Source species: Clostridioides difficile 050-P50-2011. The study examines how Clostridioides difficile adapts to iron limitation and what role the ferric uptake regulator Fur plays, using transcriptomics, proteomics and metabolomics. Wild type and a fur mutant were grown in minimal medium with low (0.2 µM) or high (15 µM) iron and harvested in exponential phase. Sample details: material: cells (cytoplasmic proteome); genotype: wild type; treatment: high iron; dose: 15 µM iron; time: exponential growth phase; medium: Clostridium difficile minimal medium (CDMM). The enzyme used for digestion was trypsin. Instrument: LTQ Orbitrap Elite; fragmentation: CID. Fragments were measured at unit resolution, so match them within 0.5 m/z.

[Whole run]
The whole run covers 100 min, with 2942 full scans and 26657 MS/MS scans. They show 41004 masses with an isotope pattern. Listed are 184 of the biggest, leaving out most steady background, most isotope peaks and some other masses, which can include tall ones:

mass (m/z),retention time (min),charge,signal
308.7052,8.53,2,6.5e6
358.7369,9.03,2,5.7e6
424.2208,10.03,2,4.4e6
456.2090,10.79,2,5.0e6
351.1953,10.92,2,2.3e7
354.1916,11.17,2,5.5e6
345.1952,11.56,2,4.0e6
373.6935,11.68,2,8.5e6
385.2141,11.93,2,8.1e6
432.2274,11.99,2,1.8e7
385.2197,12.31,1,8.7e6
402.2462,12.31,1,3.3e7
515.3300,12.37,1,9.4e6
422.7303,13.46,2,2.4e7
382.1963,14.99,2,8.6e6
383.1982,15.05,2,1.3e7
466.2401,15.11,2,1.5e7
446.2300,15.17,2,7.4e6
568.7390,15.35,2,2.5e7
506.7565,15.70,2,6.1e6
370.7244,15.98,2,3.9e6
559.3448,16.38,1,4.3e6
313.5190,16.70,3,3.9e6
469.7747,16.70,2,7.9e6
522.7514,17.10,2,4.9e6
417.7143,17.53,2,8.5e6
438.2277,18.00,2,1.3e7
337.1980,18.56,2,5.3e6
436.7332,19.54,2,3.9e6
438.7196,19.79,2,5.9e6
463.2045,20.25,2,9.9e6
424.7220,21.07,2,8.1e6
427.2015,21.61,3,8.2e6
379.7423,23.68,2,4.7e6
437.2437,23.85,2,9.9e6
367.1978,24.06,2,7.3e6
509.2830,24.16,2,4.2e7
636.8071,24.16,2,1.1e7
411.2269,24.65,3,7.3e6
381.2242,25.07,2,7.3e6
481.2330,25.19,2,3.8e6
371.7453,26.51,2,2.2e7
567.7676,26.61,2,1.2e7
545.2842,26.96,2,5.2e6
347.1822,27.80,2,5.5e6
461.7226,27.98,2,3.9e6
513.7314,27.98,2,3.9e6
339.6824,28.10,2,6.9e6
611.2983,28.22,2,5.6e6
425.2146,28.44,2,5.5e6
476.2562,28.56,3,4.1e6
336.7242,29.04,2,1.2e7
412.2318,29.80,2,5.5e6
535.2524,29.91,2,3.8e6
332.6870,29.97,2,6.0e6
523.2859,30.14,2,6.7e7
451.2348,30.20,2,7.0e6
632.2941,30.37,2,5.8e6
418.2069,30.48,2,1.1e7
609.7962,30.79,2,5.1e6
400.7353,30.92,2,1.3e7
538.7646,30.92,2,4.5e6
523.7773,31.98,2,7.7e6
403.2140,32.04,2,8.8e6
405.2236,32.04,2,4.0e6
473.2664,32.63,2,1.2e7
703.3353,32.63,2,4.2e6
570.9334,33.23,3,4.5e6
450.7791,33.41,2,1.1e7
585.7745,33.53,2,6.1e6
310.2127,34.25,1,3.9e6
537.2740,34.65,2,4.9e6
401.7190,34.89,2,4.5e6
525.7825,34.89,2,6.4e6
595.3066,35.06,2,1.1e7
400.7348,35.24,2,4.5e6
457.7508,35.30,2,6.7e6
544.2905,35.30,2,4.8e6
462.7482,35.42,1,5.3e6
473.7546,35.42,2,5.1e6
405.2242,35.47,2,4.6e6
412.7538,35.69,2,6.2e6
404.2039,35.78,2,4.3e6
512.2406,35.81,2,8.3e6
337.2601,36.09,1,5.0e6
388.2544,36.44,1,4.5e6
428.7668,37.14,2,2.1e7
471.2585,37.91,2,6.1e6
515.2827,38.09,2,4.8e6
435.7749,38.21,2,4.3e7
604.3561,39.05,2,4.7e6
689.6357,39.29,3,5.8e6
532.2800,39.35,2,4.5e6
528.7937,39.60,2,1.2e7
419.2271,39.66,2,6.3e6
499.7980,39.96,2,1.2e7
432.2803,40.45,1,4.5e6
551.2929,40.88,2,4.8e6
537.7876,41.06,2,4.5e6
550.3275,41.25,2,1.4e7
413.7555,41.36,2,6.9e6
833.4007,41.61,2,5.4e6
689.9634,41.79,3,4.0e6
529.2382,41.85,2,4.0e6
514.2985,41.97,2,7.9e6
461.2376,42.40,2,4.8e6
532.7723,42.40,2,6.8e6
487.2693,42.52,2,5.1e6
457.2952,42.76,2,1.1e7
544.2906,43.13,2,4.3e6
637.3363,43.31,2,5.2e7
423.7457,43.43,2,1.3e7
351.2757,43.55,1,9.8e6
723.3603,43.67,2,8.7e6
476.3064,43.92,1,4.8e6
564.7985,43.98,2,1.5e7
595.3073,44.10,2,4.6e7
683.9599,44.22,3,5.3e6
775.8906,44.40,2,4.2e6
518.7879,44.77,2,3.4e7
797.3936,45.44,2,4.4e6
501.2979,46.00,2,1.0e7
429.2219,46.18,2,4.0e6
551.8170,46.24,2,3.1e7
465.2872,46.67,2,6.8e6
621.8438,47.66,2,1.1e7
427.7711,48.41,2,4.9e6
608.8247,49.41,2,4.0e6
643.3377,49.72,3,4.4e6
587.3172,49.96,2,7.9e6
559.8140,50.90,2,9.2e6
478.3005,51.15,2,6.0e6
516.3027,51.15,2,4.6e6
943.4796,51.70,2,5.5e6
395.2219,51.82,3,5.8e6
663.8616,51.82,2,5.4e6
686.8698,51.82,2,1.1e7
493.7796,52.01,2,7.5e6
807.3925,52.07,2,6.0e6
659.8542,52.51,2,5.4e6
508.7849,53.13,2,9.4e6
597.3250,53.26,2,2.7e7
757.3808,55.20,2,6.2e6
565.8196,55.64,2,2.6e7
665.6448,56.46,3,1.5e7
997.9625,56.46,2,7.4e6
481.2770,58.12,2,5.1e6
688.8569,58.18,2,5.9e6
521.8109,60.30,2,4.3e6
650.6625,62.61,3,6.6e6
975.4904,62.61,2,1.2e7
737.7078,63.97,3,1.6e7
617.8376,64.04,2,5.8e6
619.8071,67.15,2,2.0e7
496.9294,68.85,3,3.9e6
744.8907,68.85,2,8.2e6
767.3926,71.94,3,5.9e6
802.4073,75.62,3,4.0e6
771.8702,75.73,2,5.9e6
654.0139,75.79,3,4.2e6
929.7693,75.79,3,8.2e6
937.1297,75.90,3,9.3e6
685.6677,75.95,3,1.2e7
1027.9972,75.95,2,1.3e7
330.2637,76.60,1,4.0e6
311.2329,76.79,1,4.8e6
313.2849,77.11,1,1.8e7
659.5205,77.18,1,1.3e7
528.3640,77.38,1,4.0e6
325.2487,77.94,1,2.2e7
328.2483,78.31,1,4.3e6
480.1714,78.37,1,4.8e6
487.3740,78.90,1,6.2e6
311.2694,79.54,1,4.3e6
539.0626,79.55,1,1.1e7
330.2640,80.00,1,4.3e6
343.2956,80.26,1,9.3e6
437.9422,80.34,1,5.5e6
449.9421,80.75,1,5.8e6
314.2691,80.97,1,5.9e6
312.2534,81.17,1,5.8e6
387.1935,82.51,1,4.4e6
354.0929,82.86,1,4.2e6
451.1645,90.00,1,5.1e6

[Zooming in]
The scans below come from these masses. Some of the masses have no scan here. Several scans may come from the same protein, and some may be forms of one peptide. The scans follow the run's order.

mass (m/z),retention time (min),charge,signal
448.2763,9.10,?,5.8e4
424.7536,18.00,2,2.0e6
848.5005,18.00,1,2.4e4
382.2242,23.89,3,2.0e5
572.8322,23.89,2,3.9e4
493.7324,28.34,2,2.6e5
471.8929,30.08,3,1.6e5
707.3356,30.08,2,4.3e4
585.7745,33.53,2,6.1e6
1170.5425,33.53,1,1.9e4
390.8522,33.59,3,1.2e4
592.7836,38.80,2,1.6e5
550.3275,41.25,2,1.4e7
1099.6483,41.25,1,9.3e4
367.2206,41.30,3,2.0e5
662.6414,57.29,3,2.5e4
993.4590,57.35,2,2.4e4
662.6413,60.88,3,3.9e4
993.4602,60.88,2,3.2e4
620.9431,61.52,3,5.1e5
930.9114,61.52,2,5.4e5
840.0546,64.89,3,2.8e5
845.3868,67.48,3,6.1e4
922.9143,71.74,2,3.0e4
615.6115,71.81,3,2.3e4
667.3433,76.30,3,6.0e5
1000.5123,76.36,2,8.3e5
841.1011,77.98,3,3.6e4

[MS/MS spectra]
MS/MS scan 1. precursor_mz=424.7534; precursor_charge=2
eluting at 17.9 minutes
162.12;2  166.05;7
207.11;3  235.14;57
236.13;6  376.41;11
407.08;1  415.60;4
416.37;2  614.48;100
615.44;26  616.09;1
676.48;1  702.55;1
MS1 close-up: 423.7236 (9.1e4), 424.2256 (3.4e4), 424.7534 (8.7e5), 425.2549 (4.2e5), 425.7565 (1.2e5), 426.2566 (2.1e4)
Matched peaks: 614.48: y6; 376.41: y7^2; 235.14: b2; 702.55: b7; 207.11: a2; 615.44: y6+i
Best candidate: PHPVTIGK (fairly confident, 90%)
Protein: DNA-directed RNA polymerase subunit beta (rpoB, Q18CF1)

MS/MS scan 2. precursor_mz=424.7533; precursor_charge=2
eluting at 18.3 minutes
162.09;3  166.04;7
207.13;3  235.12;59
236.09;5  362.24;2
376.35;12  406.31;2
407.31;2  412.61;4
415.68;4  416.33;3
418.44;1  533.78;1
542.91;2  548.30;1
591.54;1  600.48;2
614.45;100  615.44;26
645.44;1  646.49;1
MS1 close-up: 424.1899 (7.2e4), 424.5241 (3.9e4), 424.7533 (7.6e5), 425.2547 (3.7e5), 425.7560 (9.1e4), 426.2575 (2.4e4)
The same precursor as scan 1 and at about the same time. Shared peaks include that scan's b2, y6 and y7^2.
Matched peaks: 614.45: y6; 376.35: y7^2; 235.12: b2; 645.44: b6; 207.13: a2; 415.68: prec-H2O^2; 615.44: y6+i
Best candidate: PHPVTIGK (confident, 98%)
Protein: DNA-directed RNA polymerase subunit beta (rpoB, Q18CF1)

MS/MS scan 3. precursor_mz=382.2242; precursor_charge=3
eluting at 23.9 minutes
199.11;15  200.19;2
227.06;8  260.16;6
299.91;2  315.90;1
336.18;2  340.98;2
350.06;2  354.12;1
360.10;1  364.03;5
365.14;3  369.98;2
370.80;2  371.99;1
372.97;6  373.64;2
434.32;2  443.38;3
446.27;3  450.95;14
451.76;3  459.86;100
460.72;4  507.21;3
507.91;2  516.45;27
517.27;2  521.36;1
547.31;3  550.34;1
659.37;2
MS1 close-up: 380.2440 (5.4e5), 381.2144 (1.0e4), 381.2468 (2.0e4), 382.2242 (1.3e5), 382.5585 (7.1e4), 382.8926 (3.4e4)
Matched peaks: 260.16: y2; 446.27: y4; 547.31: y5; 459.86: y8^2; 516.45: y9^2; 227.06: b2; 443.38: b8^2; 450.95: y8-H2O^2; 199.11: a2
Best candidate: LINKETGEIK (confident, 99%)
Protein: DNA-directed RNA polymerase subunit beta (rpoB, Q18CF1)

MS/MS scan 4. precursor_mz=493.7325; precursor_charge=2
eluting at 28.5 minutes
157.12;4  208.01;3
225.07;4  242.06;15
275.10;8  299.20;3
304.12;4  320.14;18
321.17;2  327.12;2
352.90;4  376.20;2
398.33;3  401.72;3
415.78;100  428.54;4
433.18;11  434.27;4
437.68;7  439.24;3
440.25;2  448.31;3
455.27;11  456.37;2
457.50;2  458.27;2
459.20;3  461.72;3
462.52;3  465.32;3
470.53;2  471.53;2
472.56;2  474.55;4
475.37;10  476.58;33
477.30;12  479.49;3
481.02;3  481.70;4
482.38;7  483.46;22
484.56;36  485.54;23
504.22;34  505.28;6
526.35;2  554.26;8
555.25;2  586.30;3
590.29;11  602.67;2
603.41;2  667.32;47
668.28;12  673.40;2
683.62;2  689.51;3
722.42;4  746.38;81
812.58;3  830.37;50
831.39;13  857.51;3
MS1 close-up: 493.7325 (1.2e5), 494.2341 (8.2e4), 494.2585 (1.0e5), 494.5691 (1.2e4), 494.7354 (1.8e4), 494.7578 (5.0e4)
Matched peaks: 304.12: y2; 433.18: y3; 504.22: y4; 667.32: y5; 830.37: y6; 415.78: y6^2; 320.14: b3; 554.26: b5; 455.27: a4; 484.56: prec-H2O^2; 434.27: y3+i; 505.28: y4+i; 555.25: b5+i; 668.28: y5+i; 831.39: y6+i
Best candidate: GVYYAEER (confident, 99%)
Protein: DNA-directed RNA polymerase subunit beta (rpoB, Q18CF1)

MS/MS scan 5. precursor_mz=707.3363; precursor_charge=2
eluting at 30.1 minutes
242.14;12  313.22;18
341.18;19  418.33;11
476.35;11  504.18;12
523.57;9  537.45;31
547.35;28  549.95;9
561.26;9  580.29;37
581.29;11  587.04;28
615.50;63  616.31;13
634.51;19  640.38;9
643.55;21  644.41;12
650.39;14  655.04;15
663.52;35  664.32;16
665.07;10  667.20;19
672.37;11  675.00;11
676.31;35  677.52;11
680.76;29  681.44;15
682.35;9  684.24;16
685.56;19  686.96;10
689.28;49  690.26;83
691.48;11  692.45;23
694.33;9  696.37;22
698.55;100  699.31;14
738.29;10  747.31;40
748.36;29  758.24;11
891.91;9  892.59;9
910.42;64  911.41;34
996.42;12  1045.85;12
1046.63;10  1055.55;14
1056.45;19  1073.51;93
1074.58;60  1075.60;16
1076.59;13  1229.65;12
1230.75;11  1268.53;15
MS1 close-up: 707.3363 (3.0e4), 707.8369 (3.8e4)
Matched peaks: 418.33: y3; 547.35: y4; 676.31: y5; 747.31: y6; 910.42: y7; 1073.51: y8; 537.45: y8^2; 587.04: y9^2; 1229.65: y10; 615.50: y10^2; 242.14: b3; 341.18: b4; 504.18: b5; 667.20: b6; 738.29: b7; 996.42: b9; 1056.45: y8-NH3; 313.22: a4; 698.55: prec-H2O^2; 911.41: y7+i; 1074.58: y8+i; 1230.75: y10+i
Best candidate: SPGVYYAEERDK (confident, 99%)
Protein: DNA-directed RNA polymerase subunit beta (rpoB, Q18CF1)

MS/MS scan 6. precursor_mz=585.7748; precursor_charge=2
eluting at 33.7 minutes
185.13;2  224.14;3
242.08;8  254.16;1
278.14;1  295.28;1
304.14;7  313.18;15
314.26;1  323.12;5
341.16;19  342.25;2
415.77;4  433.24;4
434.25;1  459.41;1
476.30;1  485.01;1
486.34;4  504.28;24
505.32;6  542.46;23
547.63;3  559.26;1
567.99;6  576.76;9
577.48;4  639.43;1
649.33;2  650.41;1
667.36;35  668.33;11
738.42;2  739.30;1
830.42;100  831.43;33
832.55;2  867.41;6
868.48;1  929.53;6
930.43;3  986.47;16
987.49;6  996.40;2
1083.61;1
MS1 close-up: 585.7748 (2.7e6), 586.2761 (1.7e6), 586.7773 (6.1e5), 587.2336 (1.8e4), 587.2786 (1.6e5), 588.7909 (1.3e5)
Against scan 4, this peptide measures about 184.08 Da heavier. Shared peaks include that scan's y2, y3, y5, y6 and y6^2. Moved by the same mass: scan 4's b5 to 738.42 (b7 here).
Matched peaks: 304.14: y2; 433.24: y3; 667.36: y5; 830.42: y6; 415.77: y6^2; 929.53: y7; 986.47: y8; 542.46: y9^2; 185.13: b2; 242.08: b3; 341.16: b4; 738.42: b7; 867.41: b8; 996.40: b9; 224.14: b3-H2O; 323.12: b4-H2O; 313.18: a4; 504.28: y4 or b5; 576.76: prec-H2O^2; 434.25: y3+i; 668.33: y5+i; 739.30: b7+i; 831.43: y6+i; 868.48: b8+i; 930.43: y7+i; 987.49: y8+i
Best candidate: SPGVYYAEER (confident, 99%)
Protein: DNA-directed RNA polymerase subunit beta (rpoB, Q18CF1)

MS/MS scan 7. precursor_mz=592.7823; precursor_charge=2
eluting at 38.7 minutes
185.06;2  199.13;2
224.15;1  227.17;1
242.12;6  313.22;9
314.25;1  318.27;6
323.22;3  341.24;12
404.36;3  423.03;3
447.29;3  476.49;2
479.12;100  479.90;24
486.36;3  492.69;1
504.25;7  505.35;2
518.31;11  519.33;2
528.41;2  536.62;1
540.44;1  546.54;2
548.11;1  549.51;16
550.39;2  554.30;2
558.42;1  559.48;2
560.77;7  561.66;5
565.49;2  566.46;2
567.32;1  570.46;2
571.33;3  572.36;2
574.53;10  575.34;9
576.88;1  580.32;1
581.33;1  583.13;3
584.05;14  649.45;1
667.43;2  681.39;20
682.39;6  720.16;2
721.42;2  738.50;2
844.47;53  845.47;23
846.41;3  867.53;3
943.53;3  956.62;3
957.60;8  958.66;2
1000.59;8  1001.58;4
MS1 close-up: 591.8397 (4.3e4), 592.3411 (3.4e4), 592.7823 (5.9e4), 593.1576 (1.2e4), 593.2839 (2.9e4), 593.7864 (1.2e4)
Compared with scan 6, this peptide measures about 14.01 Da heavier. Recurring here: that scan's b3, b4 and b8. Shifted by that mass: scan 6's y2 to 318.27, y3 to 447.29, y5 to 681.39, y6 to 844.47, y7 to 943.53.
Matched peaks: 318.27: y2; 447.29: y3; 518.31: y4; 681.39: y5; 844.47: y6; 943.53: y7; 1000.59: y8; 549.51: y9^2; 242.12: b3; 341.24: b4; 504.25: b5; 667.43: b6; 867.53: b8; 323.22: b4-H2O; 486.36: b5-H2O; 313.22: a4; 584.05: prec-H2O^2; 505.35: b5+i; 519.33: y4+i; 682.39: y5+i; 845.47: y6+i; 1001.58: y8+i
Best candidate: SPGVYYAEE[Methyl]R (fairly confident, 85%) / something unlisted (doubtful, 15%)
Protein: DNA-directed RNA polymerase subunit beta (rpoB, Q18CF1)

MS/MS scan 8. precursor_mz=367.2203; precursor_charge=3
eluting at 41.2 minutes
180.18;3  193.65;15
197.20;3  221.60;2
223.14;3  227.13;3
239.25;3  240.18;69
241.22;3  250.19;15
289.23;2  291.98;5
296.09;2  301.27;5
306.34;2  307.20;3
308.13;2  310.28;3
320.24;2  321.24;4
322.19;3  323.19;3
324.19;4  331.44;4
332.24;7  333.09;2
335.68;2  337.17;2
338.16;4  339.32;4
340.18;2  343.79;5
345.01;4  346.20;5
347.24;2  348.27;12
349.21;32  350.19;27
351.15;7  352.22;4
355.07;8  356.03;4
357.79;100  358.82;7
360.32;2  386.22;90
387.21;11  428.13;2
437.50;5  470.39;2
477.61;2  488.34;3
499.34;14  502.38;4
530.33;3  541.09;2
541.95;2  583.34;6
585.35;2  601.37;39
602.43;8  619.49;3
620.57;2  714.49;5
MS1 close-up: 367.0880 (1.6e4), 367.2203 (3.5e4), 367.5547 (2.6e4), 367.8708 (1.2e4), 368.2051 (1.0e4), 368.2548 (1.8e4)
Matched peaks: 289.23: y2; 386.22: y3; 193.65: y3^2; 499.34: y4; 250.19: y4^2; 227.13: b2; 502.38: b5; 601.37: b6; 714.49: b7; 357.79: b7^2; 387.21: y3+i; 602.43: b6+i
Best candidate: LISSTVIPNR (confident, 98%)
Protein: DNA-directed RNA polymerase subunit beta (rpoB, Q18CF1)

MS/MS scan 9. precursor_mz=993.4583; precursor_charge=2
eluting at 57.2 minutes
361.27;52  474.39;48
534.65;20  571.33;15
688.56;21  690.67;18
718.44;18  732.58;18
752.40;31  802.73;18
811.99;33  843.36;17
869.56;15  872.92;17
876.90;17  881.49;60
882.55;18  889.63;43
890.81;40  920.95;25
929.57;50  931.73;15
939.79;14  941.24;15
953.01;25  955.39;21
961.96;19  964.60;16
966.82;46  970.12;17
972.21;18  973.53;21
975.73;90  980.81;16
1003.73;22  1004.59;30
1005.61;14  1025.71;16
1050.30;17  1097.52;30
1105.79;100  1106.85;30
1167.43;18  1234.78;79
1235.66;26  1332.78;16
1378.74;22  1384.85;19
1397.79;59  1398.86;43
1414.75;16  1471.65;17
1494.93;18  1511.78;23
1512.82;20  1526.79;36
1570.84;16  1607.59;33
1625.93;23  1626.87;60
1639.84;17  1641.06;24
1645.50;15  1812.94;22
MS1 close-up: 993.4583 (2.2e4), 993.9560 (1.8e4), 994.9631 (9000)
Matched peaks: 361.27: y3; 474.39: y4; 688.56: y6; 802.73: y7; 889.63: y8; 1004.59: y9; 1105.79: y10; 1234.78: y11; 1397.79: y12; 1526.79: y13; 1639.84: y14; 929.57: y15^2; 752.40: b6; 881.49: b7; 1097.52: b9; 1625.93: b14; 571.33: b5-H2O; 882.55: b7+i; 1005.61: y9+i; 1106.85: y10+i; 1235.66: y11+i; 1398.86: y12+i
Best candidate: GAW[Dioxidation]LEYETDSNDVISVR (fairly confident, 90%)
Protein: DNA-directed RNA polymerase subunit beta (rpoB, Q18CF1)

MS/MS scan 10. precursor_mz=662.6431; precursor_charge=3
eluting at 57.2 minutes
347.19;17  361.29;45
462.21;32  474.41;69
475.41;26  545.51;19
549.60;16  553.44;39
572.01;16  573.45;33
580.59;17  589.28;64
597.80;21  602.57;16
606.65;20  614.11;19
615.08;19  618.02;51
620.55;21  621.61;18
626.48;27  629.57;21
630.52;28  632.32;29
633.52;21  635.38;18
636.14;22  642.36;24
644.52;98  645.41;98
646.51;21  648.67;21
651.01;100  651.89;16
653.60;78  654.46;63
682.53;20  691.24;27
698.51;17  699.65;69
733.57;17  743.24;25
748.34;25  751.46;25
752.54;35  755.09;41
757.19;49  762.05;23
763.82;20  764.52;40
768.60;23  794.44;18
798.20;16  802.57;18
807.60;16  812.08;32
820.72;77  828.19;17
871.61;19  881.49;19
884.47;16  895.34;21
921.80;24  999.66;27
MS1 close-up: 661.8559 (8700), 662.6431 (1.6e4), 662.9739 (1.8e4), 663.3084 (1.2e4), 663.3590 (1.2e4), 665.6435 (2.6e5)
The same neutral mass as scan 9, in a different charge state and at about the same time. Recurring here: that scan's b7, y3, y4 and y7.
Matched peaks: 361.29: y3; 474.41: y4; 573.45: y5; 802.57: y7; 553.44: y10^2; 618.02: y11^2; 699.65: y12^2; 763.82: y13^2; 820.72: y14^2; 347.19: b3; 589.28: b5; 881.49: b7; 757.19: b13^2; 698.51: b12-H2O^2; 475.41: y4+i
Best candidate: GAW[Dioxidation]LEYETDSNDVISVR (fairly confident, 85%) / something unlisted (doubtful, 15%)
Protein: DNA-directed RNA polymerase subunit beta (rpoB, Q18CF1)

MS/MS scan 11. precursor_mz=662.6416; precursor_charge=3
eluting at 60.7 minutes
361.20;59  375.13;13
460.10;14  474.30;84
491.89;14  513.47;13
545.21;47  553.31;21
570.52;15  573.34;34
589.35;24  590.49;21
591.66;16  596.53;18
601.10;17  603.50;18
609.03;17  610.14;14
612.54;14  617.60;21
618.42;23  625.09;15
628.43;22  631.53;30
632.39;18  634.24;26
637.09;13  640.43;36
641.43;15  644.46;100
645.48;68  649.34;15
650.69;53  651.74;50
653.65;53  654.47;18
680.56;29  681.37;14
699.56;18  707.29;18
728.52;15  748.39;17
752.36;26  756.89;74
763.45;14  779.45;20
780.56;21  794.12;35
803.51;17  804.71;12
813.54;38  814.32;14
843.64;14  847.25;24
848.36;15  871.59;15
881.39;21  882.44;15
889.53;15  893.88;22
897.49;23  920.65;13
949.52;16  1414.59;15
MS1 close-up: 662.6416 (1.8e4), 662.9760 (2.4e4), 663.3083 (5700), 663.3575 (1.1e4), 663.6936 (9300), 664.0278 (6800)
Same neutral mass as scan 9, at another charge, but 4 min later. Shared peaks include scan 9's b6, b7, y3, y4 and y8.
Matched peaks: 361.20: y3; 474.30: y4; 573.34: y5; 889.53: y8; 553.31: y10^2; 699.56: y12^2; 460.10: b4; 589.35: b5; 752.36: b6; 881.39: b7; 491.89: b8^2; 707.29: b12^2; 756.89: b13^2; 813.54: b14^2; 897.49: b16-H2O^2; 882.44: b7+i
Best candidate: GAW[Dioxidation]LEYETDSNDVISVR (fairly confident, 85%) / something unlisted (doubtful, 15%)
Protein: DNA-directed RNA polymerase subunit beta (rpoB, Q18CF1)

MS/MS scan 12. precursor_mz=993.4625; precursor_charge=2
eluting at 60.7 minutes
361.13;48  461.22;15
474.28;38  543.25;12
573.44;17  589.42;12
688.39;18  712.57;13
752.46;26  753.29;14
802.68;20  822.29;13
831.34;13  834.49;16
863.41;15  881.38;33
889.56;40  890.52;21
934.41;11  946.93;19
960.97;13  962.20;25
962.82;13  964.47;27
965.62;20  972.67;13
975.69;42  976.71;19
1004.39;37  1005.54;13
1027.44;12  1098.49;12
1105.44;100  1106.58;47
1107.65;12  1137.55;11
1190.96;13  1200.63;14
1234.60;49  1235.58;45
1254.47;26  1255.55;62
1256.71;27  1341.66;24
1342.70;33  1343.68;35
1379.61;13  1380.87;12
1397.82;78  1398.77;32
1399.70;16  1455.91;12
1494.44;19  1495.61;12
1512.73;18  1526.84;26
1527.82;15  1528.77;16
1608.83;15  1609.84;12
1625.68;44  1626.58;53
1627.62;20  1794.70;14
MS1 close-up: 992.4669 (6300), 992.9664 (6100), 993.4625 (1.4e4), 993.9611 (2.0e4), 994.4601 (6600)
Same neutral mass as scan 10, in a different charge state, but 4 min later. Recurring here: scan 10's b5, b7, y3, y4, y5 and y7.
Matched peaks: 361.13: y3; 474.28: y4; 573.44: y5; 688.39: y6; 802.68: y7; 889.56: y8; 1004.39: y9; 1105.44: y10; 1234.60: y11; 1397.82: y12; 1526.84: y13; 589.42: b5; 752.46: b6; 881.38: b7; 1512.73: b13; 1625.68: b14; 1379.61: y12-H2O; 863.41: b7-H2O; 964.47: b8-H2O; 1608.83: b14-NH3; 1794.70: b16-NH3; 753.29: b6+i; 890.52: y8+i; 965.62: b8-H2O+i; 1005.54: y9+i; 1106.58: y10+i; 1235.58: y11+i; 1398.77: y12+i; 1527.82: y13+i; 1609.84: b14-NH3+i; 1626.58: b14+i
Best candidate: GAW[Dioxidation]LEYETDSNDVISVR (leaning, 80%) / something unlisted (doubtful, 20%)
Protein: DNA-directed RNA polymerase subunit beta (rpoB, Q18CF1), if the peptide is right

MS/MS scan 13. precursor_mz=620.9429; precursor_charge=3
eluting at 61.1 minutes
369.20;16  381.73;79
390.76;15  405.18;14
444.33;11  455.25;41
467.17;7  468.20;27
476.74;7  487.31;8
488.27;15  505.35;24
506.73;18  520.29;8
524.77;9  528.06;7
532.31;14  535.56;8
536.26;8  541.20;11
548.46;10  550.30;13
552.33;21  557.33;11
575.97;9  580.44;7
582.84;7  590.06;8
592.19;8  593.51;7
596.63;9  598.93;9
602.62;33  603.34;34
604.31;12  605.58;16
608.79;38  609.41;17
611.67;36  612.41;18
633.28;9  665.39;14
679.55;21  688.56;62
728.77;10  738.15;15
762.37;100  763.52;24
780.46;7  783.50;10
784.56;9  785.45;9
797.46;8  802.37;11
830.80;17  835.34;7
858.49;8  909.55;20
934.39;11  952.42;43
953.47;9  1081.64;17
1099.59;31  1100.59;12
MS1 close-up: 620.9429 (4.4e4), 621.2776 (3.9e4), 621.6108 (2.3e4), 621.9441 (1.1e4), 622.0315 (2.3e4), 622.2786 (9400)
Matched peaks: 405.18: y3; 552.33: y4; 665.39: y5; 762.37: y6; 381.73: y6^2; 909.55: y7; 455.25: y7^2; 1081.64: y9; 688.56: y11^2; 738.15: y12^2; 802.37: y13^2; 633.28: b5; 780.46: b6; 952.42: b8; 476.74: b8^2; 1099.59: b9; 550.30: b9^2; 598.93: b10^2; 369.20: b3-H2O; 541.20: y9^2 or b9-H2O^2; 763.52: y6+i; 953.47: b8+i; 1100.59: b9+i
Best candidate: EQEVFM[Oxidation]GDFPLM[Oxidation]TER (confident, 99%)
Protein: DNA-directed RNA polymerase subunit beta (rpoB, Q18CF1)

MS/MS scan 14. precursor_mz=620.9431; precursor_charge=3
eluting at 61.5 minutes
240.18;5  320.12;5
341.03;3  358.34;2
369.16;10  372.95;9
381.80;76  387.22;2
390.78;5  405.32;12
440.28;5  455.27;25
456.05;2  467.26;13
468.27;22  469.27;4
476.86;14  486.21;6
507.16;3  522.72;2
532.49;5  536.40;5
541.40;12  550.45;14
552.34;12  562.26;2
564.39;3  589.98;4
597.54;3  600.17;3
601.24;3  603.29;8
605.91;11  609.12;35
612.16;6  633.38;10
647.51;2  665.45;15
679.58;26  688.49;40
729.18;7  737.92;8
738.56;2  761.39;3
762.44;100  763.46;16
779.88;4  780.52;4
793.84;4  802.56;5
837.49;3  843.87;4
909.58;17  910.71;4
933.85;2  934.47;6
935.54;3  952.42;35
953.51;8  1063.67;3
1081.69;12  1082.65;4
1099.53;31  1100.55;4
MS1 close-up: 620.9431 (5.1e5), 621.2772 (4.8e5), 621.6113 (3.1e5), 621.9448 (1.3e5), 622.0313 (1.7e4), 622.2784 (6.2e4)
Same precursor as scan 13 and at about the same time. The peaks in common include that scan's y6, y6^2, y7, y7^2, y9, y11^2, y12^2 and y13^2.
Matched peaks: 405.32: y3; 552.34: y4; 665.45: y5; 762.44: y6; 381.80: y6^2; 909.58: y7; 455.27: y7^2; 1081.69: y9; 688.49: y11^2; 737.92: y12^2; 802.56: y13^2; 387.22: b3; 486.21: b4; 633.38: b5; 780.52: b6; 837.49: b7; 952.42: b8; 476.86: b8^2; 1099.53: b9; 550.45: b9^2; 605.91: y10-H2O^2; 679.58: y11-H2O^2; 240.18: b2-H2O; 369.16: b3-H2O; 934.47: b8-H2O; 541.40: y9^2 or b9-H2O^2; 763.46: y6+i; 910.71: y7+i; 935.54: b8-H2O+i; 953.51: b8+i; 1082.65: y9+i; 1100.55: b9+i
Best candidate: EQEVFM[Oxidation]GDFPLM[Oxidation]TER (confident, 99%)
Protein: DNA-directed RNA polymerase subunit beta (rpoB, Q18CF1)

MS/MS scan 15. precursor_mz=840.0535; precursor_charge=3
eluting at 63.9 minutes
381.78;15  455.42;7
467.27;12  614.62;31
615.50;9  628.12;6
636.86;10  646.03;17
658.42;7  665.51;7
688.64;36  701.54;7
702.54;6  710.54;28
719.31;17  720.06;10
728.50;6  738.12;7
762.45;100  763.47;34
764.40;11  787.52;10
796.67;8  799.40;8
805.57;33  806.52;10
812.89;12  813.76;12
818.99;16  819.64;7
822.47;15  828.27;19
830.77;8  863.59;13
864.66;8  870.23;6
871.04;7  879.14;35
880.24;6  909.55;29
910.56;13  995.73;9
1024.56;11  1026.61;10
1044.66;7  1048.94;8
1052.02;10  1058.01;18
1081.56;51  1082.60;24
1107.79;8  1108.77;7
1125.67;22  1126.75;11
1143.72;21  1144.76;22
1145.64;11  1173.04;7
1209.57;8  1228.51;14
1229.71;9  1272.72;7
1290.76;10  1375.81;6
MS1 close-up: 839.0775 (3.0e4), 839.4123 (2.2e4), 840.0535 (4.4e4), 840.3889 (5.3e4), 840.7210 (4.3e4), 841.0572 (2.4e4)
Against scan 14, this peptide measures about 657.33 Da heavier. The peaks in common include scan 14's y5, y6, y6^2, y7, y7^2, y9, y11^2 and y12^2. Moved by the same mass, divided by the ion's charge: that scan's b3 to 1044.66 (b9 here), b4 to 1143.72 (b10 here), b5 to 1290.76 (b11 here), b8^2 to 805.57 (b14^2 here), b9^2 to 879.14 (b15^2 here).
Matched peaks: 665.51: y5; 762.45: y6; 381.78: y6^2; 909.55: y7; 455.42: y7^2; 1024.56: y8; 1081.56: y9; 1228.51: y10; 614.62: y10^2; 1375.81: y11; 688.64: y11^2; 738.12: y12^2; 701.54: y17^3; 1144.76: y19^2; 658.42: b6; 787.52: b7; 1044.66: b9; 1143.72: b10; 1290.76: b11; 646.03: b11^2; 719.31: b12^2; 805.57: b14^2; 879.14: b15^2; 1026.61: b9-H2O; 1272.72: b11-H2O; 636.86: b11-H2O^2; 710.54: b12-H2O^2; 763.47: y6+i; 910.56: y7+i; 1082.60: y9+i; 1229.71: y10+i
Best candidate: ETGEIKEQEVFM[Oxidation]GDFPLM[Oxidation]TER (confident, 99%)
Protein: DNA-directed RNA polymerase subunit beta (rpoB, Q18CF1)

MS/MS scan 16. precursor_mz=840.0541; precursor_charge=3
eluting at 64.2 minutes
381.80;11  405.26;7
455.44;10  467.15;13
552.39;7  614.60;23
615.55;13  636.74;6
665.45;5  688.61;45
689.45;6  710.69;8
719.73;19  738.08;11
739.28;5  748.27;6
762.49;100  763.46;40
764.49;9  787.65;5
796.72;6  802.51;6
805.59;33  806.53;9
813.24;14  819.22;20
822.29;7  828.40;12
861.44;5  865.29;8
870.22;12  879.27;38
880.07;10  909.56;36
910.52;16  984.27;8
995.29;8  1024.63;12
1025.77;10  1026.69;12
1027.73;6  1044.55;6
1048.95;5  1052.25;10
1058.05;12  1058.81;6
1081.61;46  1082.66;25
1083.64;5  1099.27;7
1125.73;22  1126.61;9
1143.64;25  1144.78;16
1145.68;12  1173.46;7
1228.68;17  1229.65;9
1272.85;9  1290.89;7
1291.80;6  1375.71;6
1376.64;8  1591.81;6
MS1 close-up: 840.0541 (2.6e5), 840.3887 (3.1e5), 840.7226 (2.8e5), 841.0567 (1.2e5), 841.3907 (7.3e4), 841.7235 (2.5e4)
The same precursor as scan 15 and at about the same time. Recurring here: that scan's y7, y7^2, y8, y9, y10, y11, y11^2 and y12^2.
Matched peaks: 405.26: y3; 552.39: y4; 665.45: y5; 762.49: y6; 381.80: y6^2; 909.56: y7; 455.44: y7^2; 1024.63: y8; 1081.61: y9; 1228.68: y10; 1375.71: y11; 688.61: y11^2; 738.08: y12^2; 802.51: y13^2; 995.29: y16^2; 787.65: b7; 1044.55: b9; 1143.64: b10; 1290.89: b11; 719.73: b12^2; 805.59: b14^2; 879.27: b15^2; 984.27: b17^2; 1125.73: b10-H2O; 1591.81: b14-H2O; 870.22: b15-H2O^2; 1099.27: b19-H2O^2; 763.46: y6+i; 910.52: y7+i; 1082.66: y9+i; 1126.61: b10-H2O+i; 1229.65: y10+i; 1291.80: b11+i
Best candidate: ETGEIKEQEVFM[Oxidation]GDFPLM[Oxidation]TER (confident, 99%)
Protein: DNA-directed RNA polymerase subunit beta (rpoB, Q18CF1)

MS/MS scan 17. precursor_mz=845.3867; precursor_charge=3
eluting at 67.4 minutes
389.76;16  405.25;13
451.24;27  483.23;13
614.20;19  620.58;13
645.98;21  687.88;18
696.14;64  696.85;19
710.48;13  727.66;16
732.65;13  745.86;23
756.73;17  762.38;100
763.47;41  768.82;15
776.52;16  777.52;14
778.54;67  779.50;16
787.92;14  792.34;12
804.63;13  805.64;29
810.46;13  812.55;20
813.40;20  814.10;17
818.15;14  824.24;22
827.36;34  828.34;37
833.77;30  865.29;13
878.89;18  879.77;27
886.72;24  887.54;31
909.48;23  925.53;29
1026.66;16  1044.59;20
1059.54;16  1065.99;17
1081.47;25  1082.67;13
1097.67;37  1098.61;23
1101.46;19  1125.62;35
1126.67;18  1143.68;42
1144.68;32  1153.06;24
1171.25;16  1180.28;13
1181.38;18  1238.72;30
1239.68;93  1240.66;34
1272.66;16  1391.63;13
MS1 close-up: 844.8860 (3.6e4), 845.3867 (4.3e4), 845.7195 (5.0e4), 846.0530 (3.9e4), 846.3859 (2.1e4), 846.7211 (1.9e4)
Relative to scan 16, the neutral mass is about 16.00 Da heavier. Shared peaks include scan 16's b9, b10, y3, y6, y7 and y9. Moved by the same mass, divided by the ion's charge: that scan's b12^2 to 727.66, y11 to 1391.63, y11^2 to 696.14, y12^2 to 745.86, y13^2 to 810.46.
Matched peaks: 405.25: y3; 762.38: y6; 909.48: y7; 1081.47: y9; 1391.63: y11; 696.14: y11^2; 745.86: y12^2; 810.46: y13^2; 1059.54: y17^2; 768.82: y19^3; 1044.59: b9; 1143.68: b10; 645.98: b11^2; 727.66: b12^2; 1272.66: b11-H2O; 763.47: y6+i; 1144.68: b10+i
Best candidate: ETGEIKEQEVFM[Dioxidation]GDFPLM[Oxidation]TER (fairly confident, 90%)
Protein: DNA-directed RNA polymerase subunit beta (rpoB, Q18CF1)

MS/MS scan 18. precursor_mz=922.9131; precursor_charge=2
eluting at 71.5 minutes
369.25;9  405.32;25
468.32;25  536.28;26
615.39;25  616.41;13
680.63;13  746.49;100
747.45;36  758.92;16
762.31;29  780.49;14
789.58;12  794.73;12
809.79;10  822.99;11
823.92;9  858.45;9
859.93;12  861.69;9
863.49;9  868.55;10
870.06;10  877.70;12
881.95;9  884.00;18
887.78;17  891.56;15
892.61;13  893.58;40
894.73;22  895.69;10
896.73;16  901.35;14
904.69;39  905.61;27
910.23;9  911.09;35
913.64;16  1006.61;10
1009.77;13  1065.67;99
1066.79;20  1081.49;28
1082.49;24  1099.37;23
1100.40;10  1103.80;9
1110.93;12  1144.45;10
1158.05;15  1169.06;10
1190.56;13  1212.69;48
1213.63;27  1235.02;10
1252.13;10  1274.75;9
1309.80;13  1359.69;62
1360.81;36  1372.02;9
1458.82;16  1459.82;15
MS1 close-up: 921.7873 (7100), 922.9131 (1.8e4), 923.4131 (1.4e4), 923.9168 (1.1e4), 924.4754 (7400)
Compared with scan 13, the neutral mass is about 16.00 Da lighter. The peaks in common include scan 13's b6 and y3. Shifted by that mass, divided by the ion's charge: scan 13's y4 to 536.28, y6 to 746.49, y7 to 893.58, y9 to 1065.67, y11^2 to 680.63.
Matched peaks: 405.32: y3; 536.28: y4; 746.49: y6; 893.58: y7; 1065.67: y9; 1212.69: y10; 1359.69: y11; 680.63: y11^2; 1458.82: y12; 794.73: y13^2; 858.45: y14^2; 780.49: b6; 1309.80: b11; 369.25: b3-H2O; 468.32: b4-H2O; 615.39: b5-H2O; 762.31: b6-H2O; 1081.49: b9-H2O; 747.45: y6+i; 894.73: y7+i; 1066.79: y9+i; 1213.63: y10+i; 1360.81: y11+i; 1459.82: y12+i
Best candidate: EQEVFM[Oxidation]GDFPLMTER (confident, 99%)
Protein: DNA-directed RNA polymerase subunit beta (rpoB, Q18CF1)

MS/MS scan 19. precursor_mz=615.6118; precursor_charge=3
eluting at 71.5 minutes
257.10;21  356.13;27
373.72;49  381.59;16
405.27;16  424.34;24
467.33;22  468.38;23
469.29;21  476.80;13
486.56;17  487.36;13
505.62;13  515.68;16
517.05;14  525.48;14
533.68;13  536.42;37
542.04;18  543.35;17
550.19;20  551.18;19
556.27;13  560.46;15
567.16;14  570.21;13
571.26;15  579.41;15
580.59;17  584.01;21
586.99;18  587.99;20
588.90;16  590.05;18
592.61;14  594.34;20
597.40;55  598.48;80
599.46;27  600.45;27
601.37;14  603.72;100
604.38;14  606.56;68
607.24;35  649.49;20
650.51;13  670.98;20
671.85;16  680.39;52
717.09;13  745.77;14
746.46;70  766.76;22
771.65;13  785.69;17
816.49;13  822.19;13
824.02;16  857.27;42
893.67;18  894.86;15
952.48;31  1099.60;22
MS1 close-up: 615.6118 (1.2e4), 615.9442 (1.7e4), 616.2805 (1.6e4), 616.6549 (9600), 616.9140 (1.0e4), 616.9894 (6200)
The same neutral mass as scan 18, in a different charge state and at about the same time. Shared peaks include scan 18's y3, y4, y6, y7 and y11^2.
Matched peaks: 405.27: y3; 536.42: y4; 649.49: y5; 746.46: y6; 373.72: y6^2; 893.67: y7; 533.68: y9^2; 606.56: y10^2; 680.39: y11^2; 952.48: b8; 476.80: b8^2; 1099.60: b9; 771.65: b13^2; 590.05: b10-H2O^2
Best candidate: EQEVFM[Oxidation]GDFPLMTER (confident, 99%)
Protein: DNA-directed RNA polymerase subunit beta (rpoB, Q18CF1)

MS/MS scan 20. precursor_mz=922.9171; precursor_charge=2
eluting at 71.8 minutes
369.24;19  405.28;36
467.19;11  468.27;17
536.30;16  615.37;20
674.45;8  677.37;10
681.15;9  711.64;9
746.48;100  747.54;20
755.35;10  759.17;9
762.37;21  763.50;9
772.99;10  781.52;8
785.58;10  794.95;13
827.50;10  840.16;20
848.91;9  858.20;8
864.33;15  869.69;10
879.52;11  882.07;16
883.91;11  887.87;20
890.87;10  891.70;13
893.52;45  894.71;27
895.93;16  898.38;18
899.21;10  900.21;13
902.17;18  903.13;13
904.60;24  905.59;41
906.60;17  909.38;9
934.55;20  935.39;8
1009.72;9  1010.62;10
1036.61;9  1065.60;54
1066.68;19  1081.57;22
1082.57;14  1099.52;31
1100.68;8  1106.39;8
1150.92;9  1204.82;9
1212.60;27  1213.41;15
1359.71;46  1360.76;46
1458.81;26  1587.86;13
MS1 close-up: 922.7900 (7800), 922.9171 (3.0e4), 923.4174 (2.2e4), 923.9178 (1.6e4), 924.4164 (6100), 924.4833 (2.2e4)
The same neutral mass as scan 19, at another charge and at about the same time. The peaks in common include that scan's b9, y3, y4, y6 and y7.
Matched peaks: 405.28: y3; 536.30: y4; 746.48: y6; 893.52: y7; 1065.60: y9; 1212.60: y10; 1359.71: y11; 1458.81: y12; 1587.86: y13; 1099.52: b9; 369.24: b3-H2O; 468.27: b4-H2O; 615.37: b5-H2O; 762.37: b6-H2O; 1081.57: b9-H2O; 747.54: y6+i; 763.50: b6-H2O+i; 894.71: y7+i; 1066.68: y9+i; 1082.57: b9-H2O+i; 1100.68: b9+i; 1213.41: y10+i; 1360.76: y11+i
Best candidate: EQEVFM[Oxidation]GDFPLMTER (confident, 99%)
Protein: DNA-directed RNA polymerase subunit beta (rpoB, Q18CF1)

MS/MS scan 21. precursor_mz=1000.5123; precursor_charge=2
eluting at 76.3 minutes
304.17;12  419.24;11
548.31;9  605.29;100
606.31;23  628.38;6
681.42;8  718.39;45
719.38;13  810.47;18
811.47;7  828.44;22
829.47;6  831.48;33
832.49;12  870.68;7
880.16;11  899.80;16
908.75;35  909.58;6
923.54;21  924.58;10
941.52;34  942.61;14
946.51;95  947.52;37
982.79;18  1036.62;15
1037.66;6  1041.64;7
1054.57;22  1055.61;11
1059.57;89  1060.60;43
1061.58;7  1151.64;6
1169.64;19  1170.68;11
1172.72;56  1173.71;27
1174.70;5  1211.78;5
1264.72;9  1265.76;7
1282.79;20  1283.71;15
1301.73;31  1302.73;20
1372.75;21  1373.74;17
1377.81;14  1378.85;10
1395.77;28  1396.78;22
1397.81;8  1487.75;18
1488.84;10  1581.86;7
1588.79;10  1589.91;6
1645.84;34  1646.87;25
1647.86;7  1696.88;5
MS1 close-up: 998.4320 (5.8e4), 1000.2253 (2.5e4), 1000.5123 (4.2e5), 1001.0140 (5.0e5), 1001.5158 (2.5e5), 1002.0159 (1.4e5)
Matched peaks: 304.17: y2; 419.24: y3; 548.31: y4; 605.29: y5; 718.39: y6; 831.48: y7; 946.51: y8; 1059.57: y9; 1172.72: y10; 1301.73: y11; 1372.75: y12; 1487.75: y13; 1588.79: y14; 1645.84: y15; 880.16: y16^2; 908.75: y17^2; 628.38: b7; 828.44: b9; 941.52: b10; 1054.57: b11; 1169.64: b12; 1282.79: b13; 1395.77: b14; 1581.86: b16; 1696.88: b17; 1041.64: y9-H2O; 681.42: b8-H2O; 810.47: b9-H2O; 923.54: b10-H2O; 1036.62: b11-H2O; 1151.64: b12-H2O; 1264.72: b13-H2O; 1377.81: b14-H2O; 606.31: y5+i; 719.38: y6+i; 829.47: b9+i; 832.49: y7+i; 924.58: b10-H2O+i; 942.61: b10+i; 947.52: y8+i; 1037.66: b11-H2O+i; 1055.61: b11+i; 1060.60: y9+i; 1170.68: b12+i; 1173.71: y10+i; 1265.76: b13-H2O+i; 1302.73: y11+i; 1373.74: y12+i; 1378.85: b14-H2O+i; 1396.78: b14+i; 1488.84: y13+i; 1589.91: y14+i; 1646.87: y15+i
Best candidate: ALGIGTDAEIIDLLGEDER (confident, 99%)
Protein: DNA-directed RNA polymerase subunit beta (rpoB, Q18CF1)

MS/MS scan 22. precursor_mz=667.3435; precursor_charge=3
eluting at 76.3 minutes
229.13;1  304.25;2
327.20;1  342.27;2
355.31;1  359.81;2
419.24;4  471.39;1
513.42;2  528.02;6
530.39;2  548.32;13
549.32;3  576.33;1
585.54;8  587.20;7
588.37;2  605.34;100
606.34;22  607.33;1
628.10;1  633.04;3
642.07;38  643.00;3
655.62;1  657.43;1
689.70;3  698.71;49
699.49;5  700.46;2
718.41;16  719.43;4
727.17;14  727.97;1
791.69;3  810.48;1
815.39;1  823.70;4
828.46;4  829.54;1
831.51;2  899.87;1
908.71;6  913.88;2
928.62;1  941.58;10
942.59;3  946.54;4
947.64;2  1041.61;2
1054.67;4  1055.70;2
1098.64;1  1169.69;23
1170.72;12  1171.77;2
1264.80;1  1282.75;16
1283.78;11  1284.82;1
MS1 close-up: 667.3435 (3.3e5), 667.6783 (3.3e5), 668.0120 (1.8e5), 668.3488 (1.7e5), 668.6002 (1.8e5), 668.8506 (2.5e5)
The same neutral mass as scan 21, in a different charge state and at about the same time. The peaks in common include that scan's b13, y2, y3, y4, y5, y6, y8 and y17^2.
Matched peaks: 304.25: y2; 419.24: y3; 548.32: y4; 605.34: y5; 718.41: y6; 946.54: y8; 823.70: y15^2; 908.71: y17^2; 699.49: b8; 828.46: b9; 941.58: b10; 1054.67: b11; 528.02: b11^2; 1169.69: b12; 585.54: b12^2; 1282.75: b13; 642.07: b13^2; 698.71: b14^2; 727.17: b15^2; 791.69: b16^2; 633.04: b13-H2O^2; 689.70: b14-H2O^2; 549.32: y4+i; 606.34: y5+i; 700.46: b8+i; 719.43: y6+i; 829.54: b9+i; 942.59: b10+i; 947.64: y8+i; 1055.70: b11+i; 1170.72: b12+i; 1283.78: b13+i
Best candidate: ALGIGTDAEIIDLLGEDER (confident, 99%)
Protein: DNA-directed RNA polymerase subunit beta (rpoB, Q18CF1)

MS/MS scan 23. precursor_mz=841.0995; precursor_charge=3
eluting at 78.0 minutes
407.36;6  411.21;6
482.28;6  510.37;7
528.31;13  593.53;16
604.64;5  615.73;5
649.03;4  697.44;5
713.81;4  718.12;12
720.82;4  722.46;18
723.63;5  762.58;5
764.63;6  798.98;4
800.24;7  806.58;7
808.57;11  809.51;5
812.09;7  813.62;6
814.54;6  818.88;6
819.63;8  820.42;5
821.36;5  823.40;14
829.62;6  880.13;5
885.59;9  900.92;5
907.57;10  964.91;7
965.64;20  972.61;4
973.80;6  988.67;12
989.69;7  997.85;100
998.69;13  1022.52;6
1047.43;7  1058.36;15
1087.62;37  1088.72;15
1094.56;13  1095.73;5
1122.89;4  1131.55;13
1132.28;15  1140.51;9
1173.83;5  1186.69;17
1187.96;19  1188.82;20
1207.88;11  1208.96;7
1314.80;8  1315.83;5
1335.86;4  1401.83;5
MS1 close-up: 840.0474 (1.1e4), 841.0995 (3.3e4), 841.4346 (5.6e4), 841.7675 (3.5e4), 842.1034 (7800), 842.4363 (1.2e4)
Matched peaks: 407.36: y3; 593.53: y4; 722.46: y5; 885.59: y6; 972.61: y7; 1087.62: y8; 1186.69: y9; 1314.80: y10; 997.85: y16^2; 1140.51: y19^2; 528.31: b5; 965.64: b9; 1094.56: b10; 1207.88: b11; 1335.86: b12; 718.12: b13^2; 1058.36: b18^2; 988.67: y16-H2O^2; 411.21: b4-H2O; 510.37: b5-H2O; 1187.96: y20-H2O^2 or b20^2; 723.63: y5+i; 1088.72: y8+i; 1208.96: b11+i; 1315.83: y10+i
Best candidate: EIADVPNLIEIQVDSYEWFLK (confident, 99%)
Protein: DNA-directed RNA polymerase subunit beta (rpoB, Q18CF1)

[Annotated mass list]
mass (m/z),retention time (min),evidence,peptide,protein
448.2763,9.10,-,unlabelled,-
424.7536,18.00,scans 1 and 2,PHPVTIGK,rpoB
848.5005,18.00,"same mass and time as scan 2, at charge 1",PHPVTIGK,rpoB
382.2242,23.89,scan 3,LINKETGEIK,rpoB
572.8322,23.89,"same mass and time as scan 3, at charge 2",LINKETGEIK,rpoB
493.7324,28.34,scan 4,GVYYAEER,rpoB
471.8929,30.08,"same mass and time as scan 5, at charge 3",SPGVYYAEERDK,rpoB
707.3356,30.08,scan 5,SPGVYYAEERDK,rpoB
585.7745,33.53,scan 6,SPGVYYAEER,rpoB
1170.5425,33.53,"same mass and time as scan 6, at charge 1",SPGVYYAEER,rpoB
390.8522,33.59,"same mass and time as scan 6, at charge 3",SPGVYYAEER,rpoB
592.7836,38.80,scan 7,SPGVYYAEE[Methyl]R,rpoB
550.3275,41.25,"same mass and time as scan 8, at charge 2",LISSTVIPNR,rpoB
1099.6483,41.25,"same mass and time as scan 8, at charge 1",LISSTVIPNR,rpoB
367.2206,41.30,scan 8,LISSTVIPNR,rpoB
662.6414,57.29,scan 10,GAW[Dioxidation]LEYETDSNDVISVR,rpoB
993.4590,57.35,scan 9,GAW[Dioxidation]LEYETDSNDVISVR,rpoB
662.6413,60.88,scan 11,GAW[Dioxidation]LEYETDSNDVISVR,rpoB
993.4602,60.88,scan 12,GAW[Dioxidation]LEYETDSNDVISVR (uncertain),"rpoB, if the peptide is right"
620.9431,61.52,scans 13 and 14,EQEVFM[Oxidation]GDFPLM[Oxidation]TER,rpoB
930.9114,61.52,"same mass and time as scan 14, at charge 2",EQEVFM[Oxidation]GDFPLM[Oxidation]TER,rpoB
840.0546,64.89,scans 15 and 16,ETGEIKEQEVFM[Oxidation]GDFPLM[Oxidation]TER,rpoB
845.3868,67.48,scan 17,ETGEIKEQEVFM[Dioxidation]GDFPLM[Oxidation]TER,rpoB
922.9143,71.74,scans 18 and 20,EQEVFM[Oxidation]GDFPLMTER,rpoB
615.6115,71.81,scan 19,EQEVFM[Oxidation]GDFPLMTER,rpoB
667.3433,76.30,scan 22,ALGIGTDAEIIDLLGEDER,rpoB
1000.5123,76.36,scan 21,ALGIGTDAEIIDLLGEDER,rpoB
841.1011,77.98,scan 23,EIADVPNLIEIQVDSYEWFLK,rpoB

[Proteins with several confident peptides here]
- Scans 1, 2, 3, 4, 5, 6, 7, 8, 9, 10, 11, 13, 14, 15, 16, 17, 18, 19, 20, 21, 22 and 23: 11 peptides of DNA-directed RNA polymerase subunit beta (rpoB, Q18CF1). These scans cover residues 2-9, 20-40, 97-121, 140-151, 156-182 and 197-215 of its 1238 residues. Scan 12 may belong here too.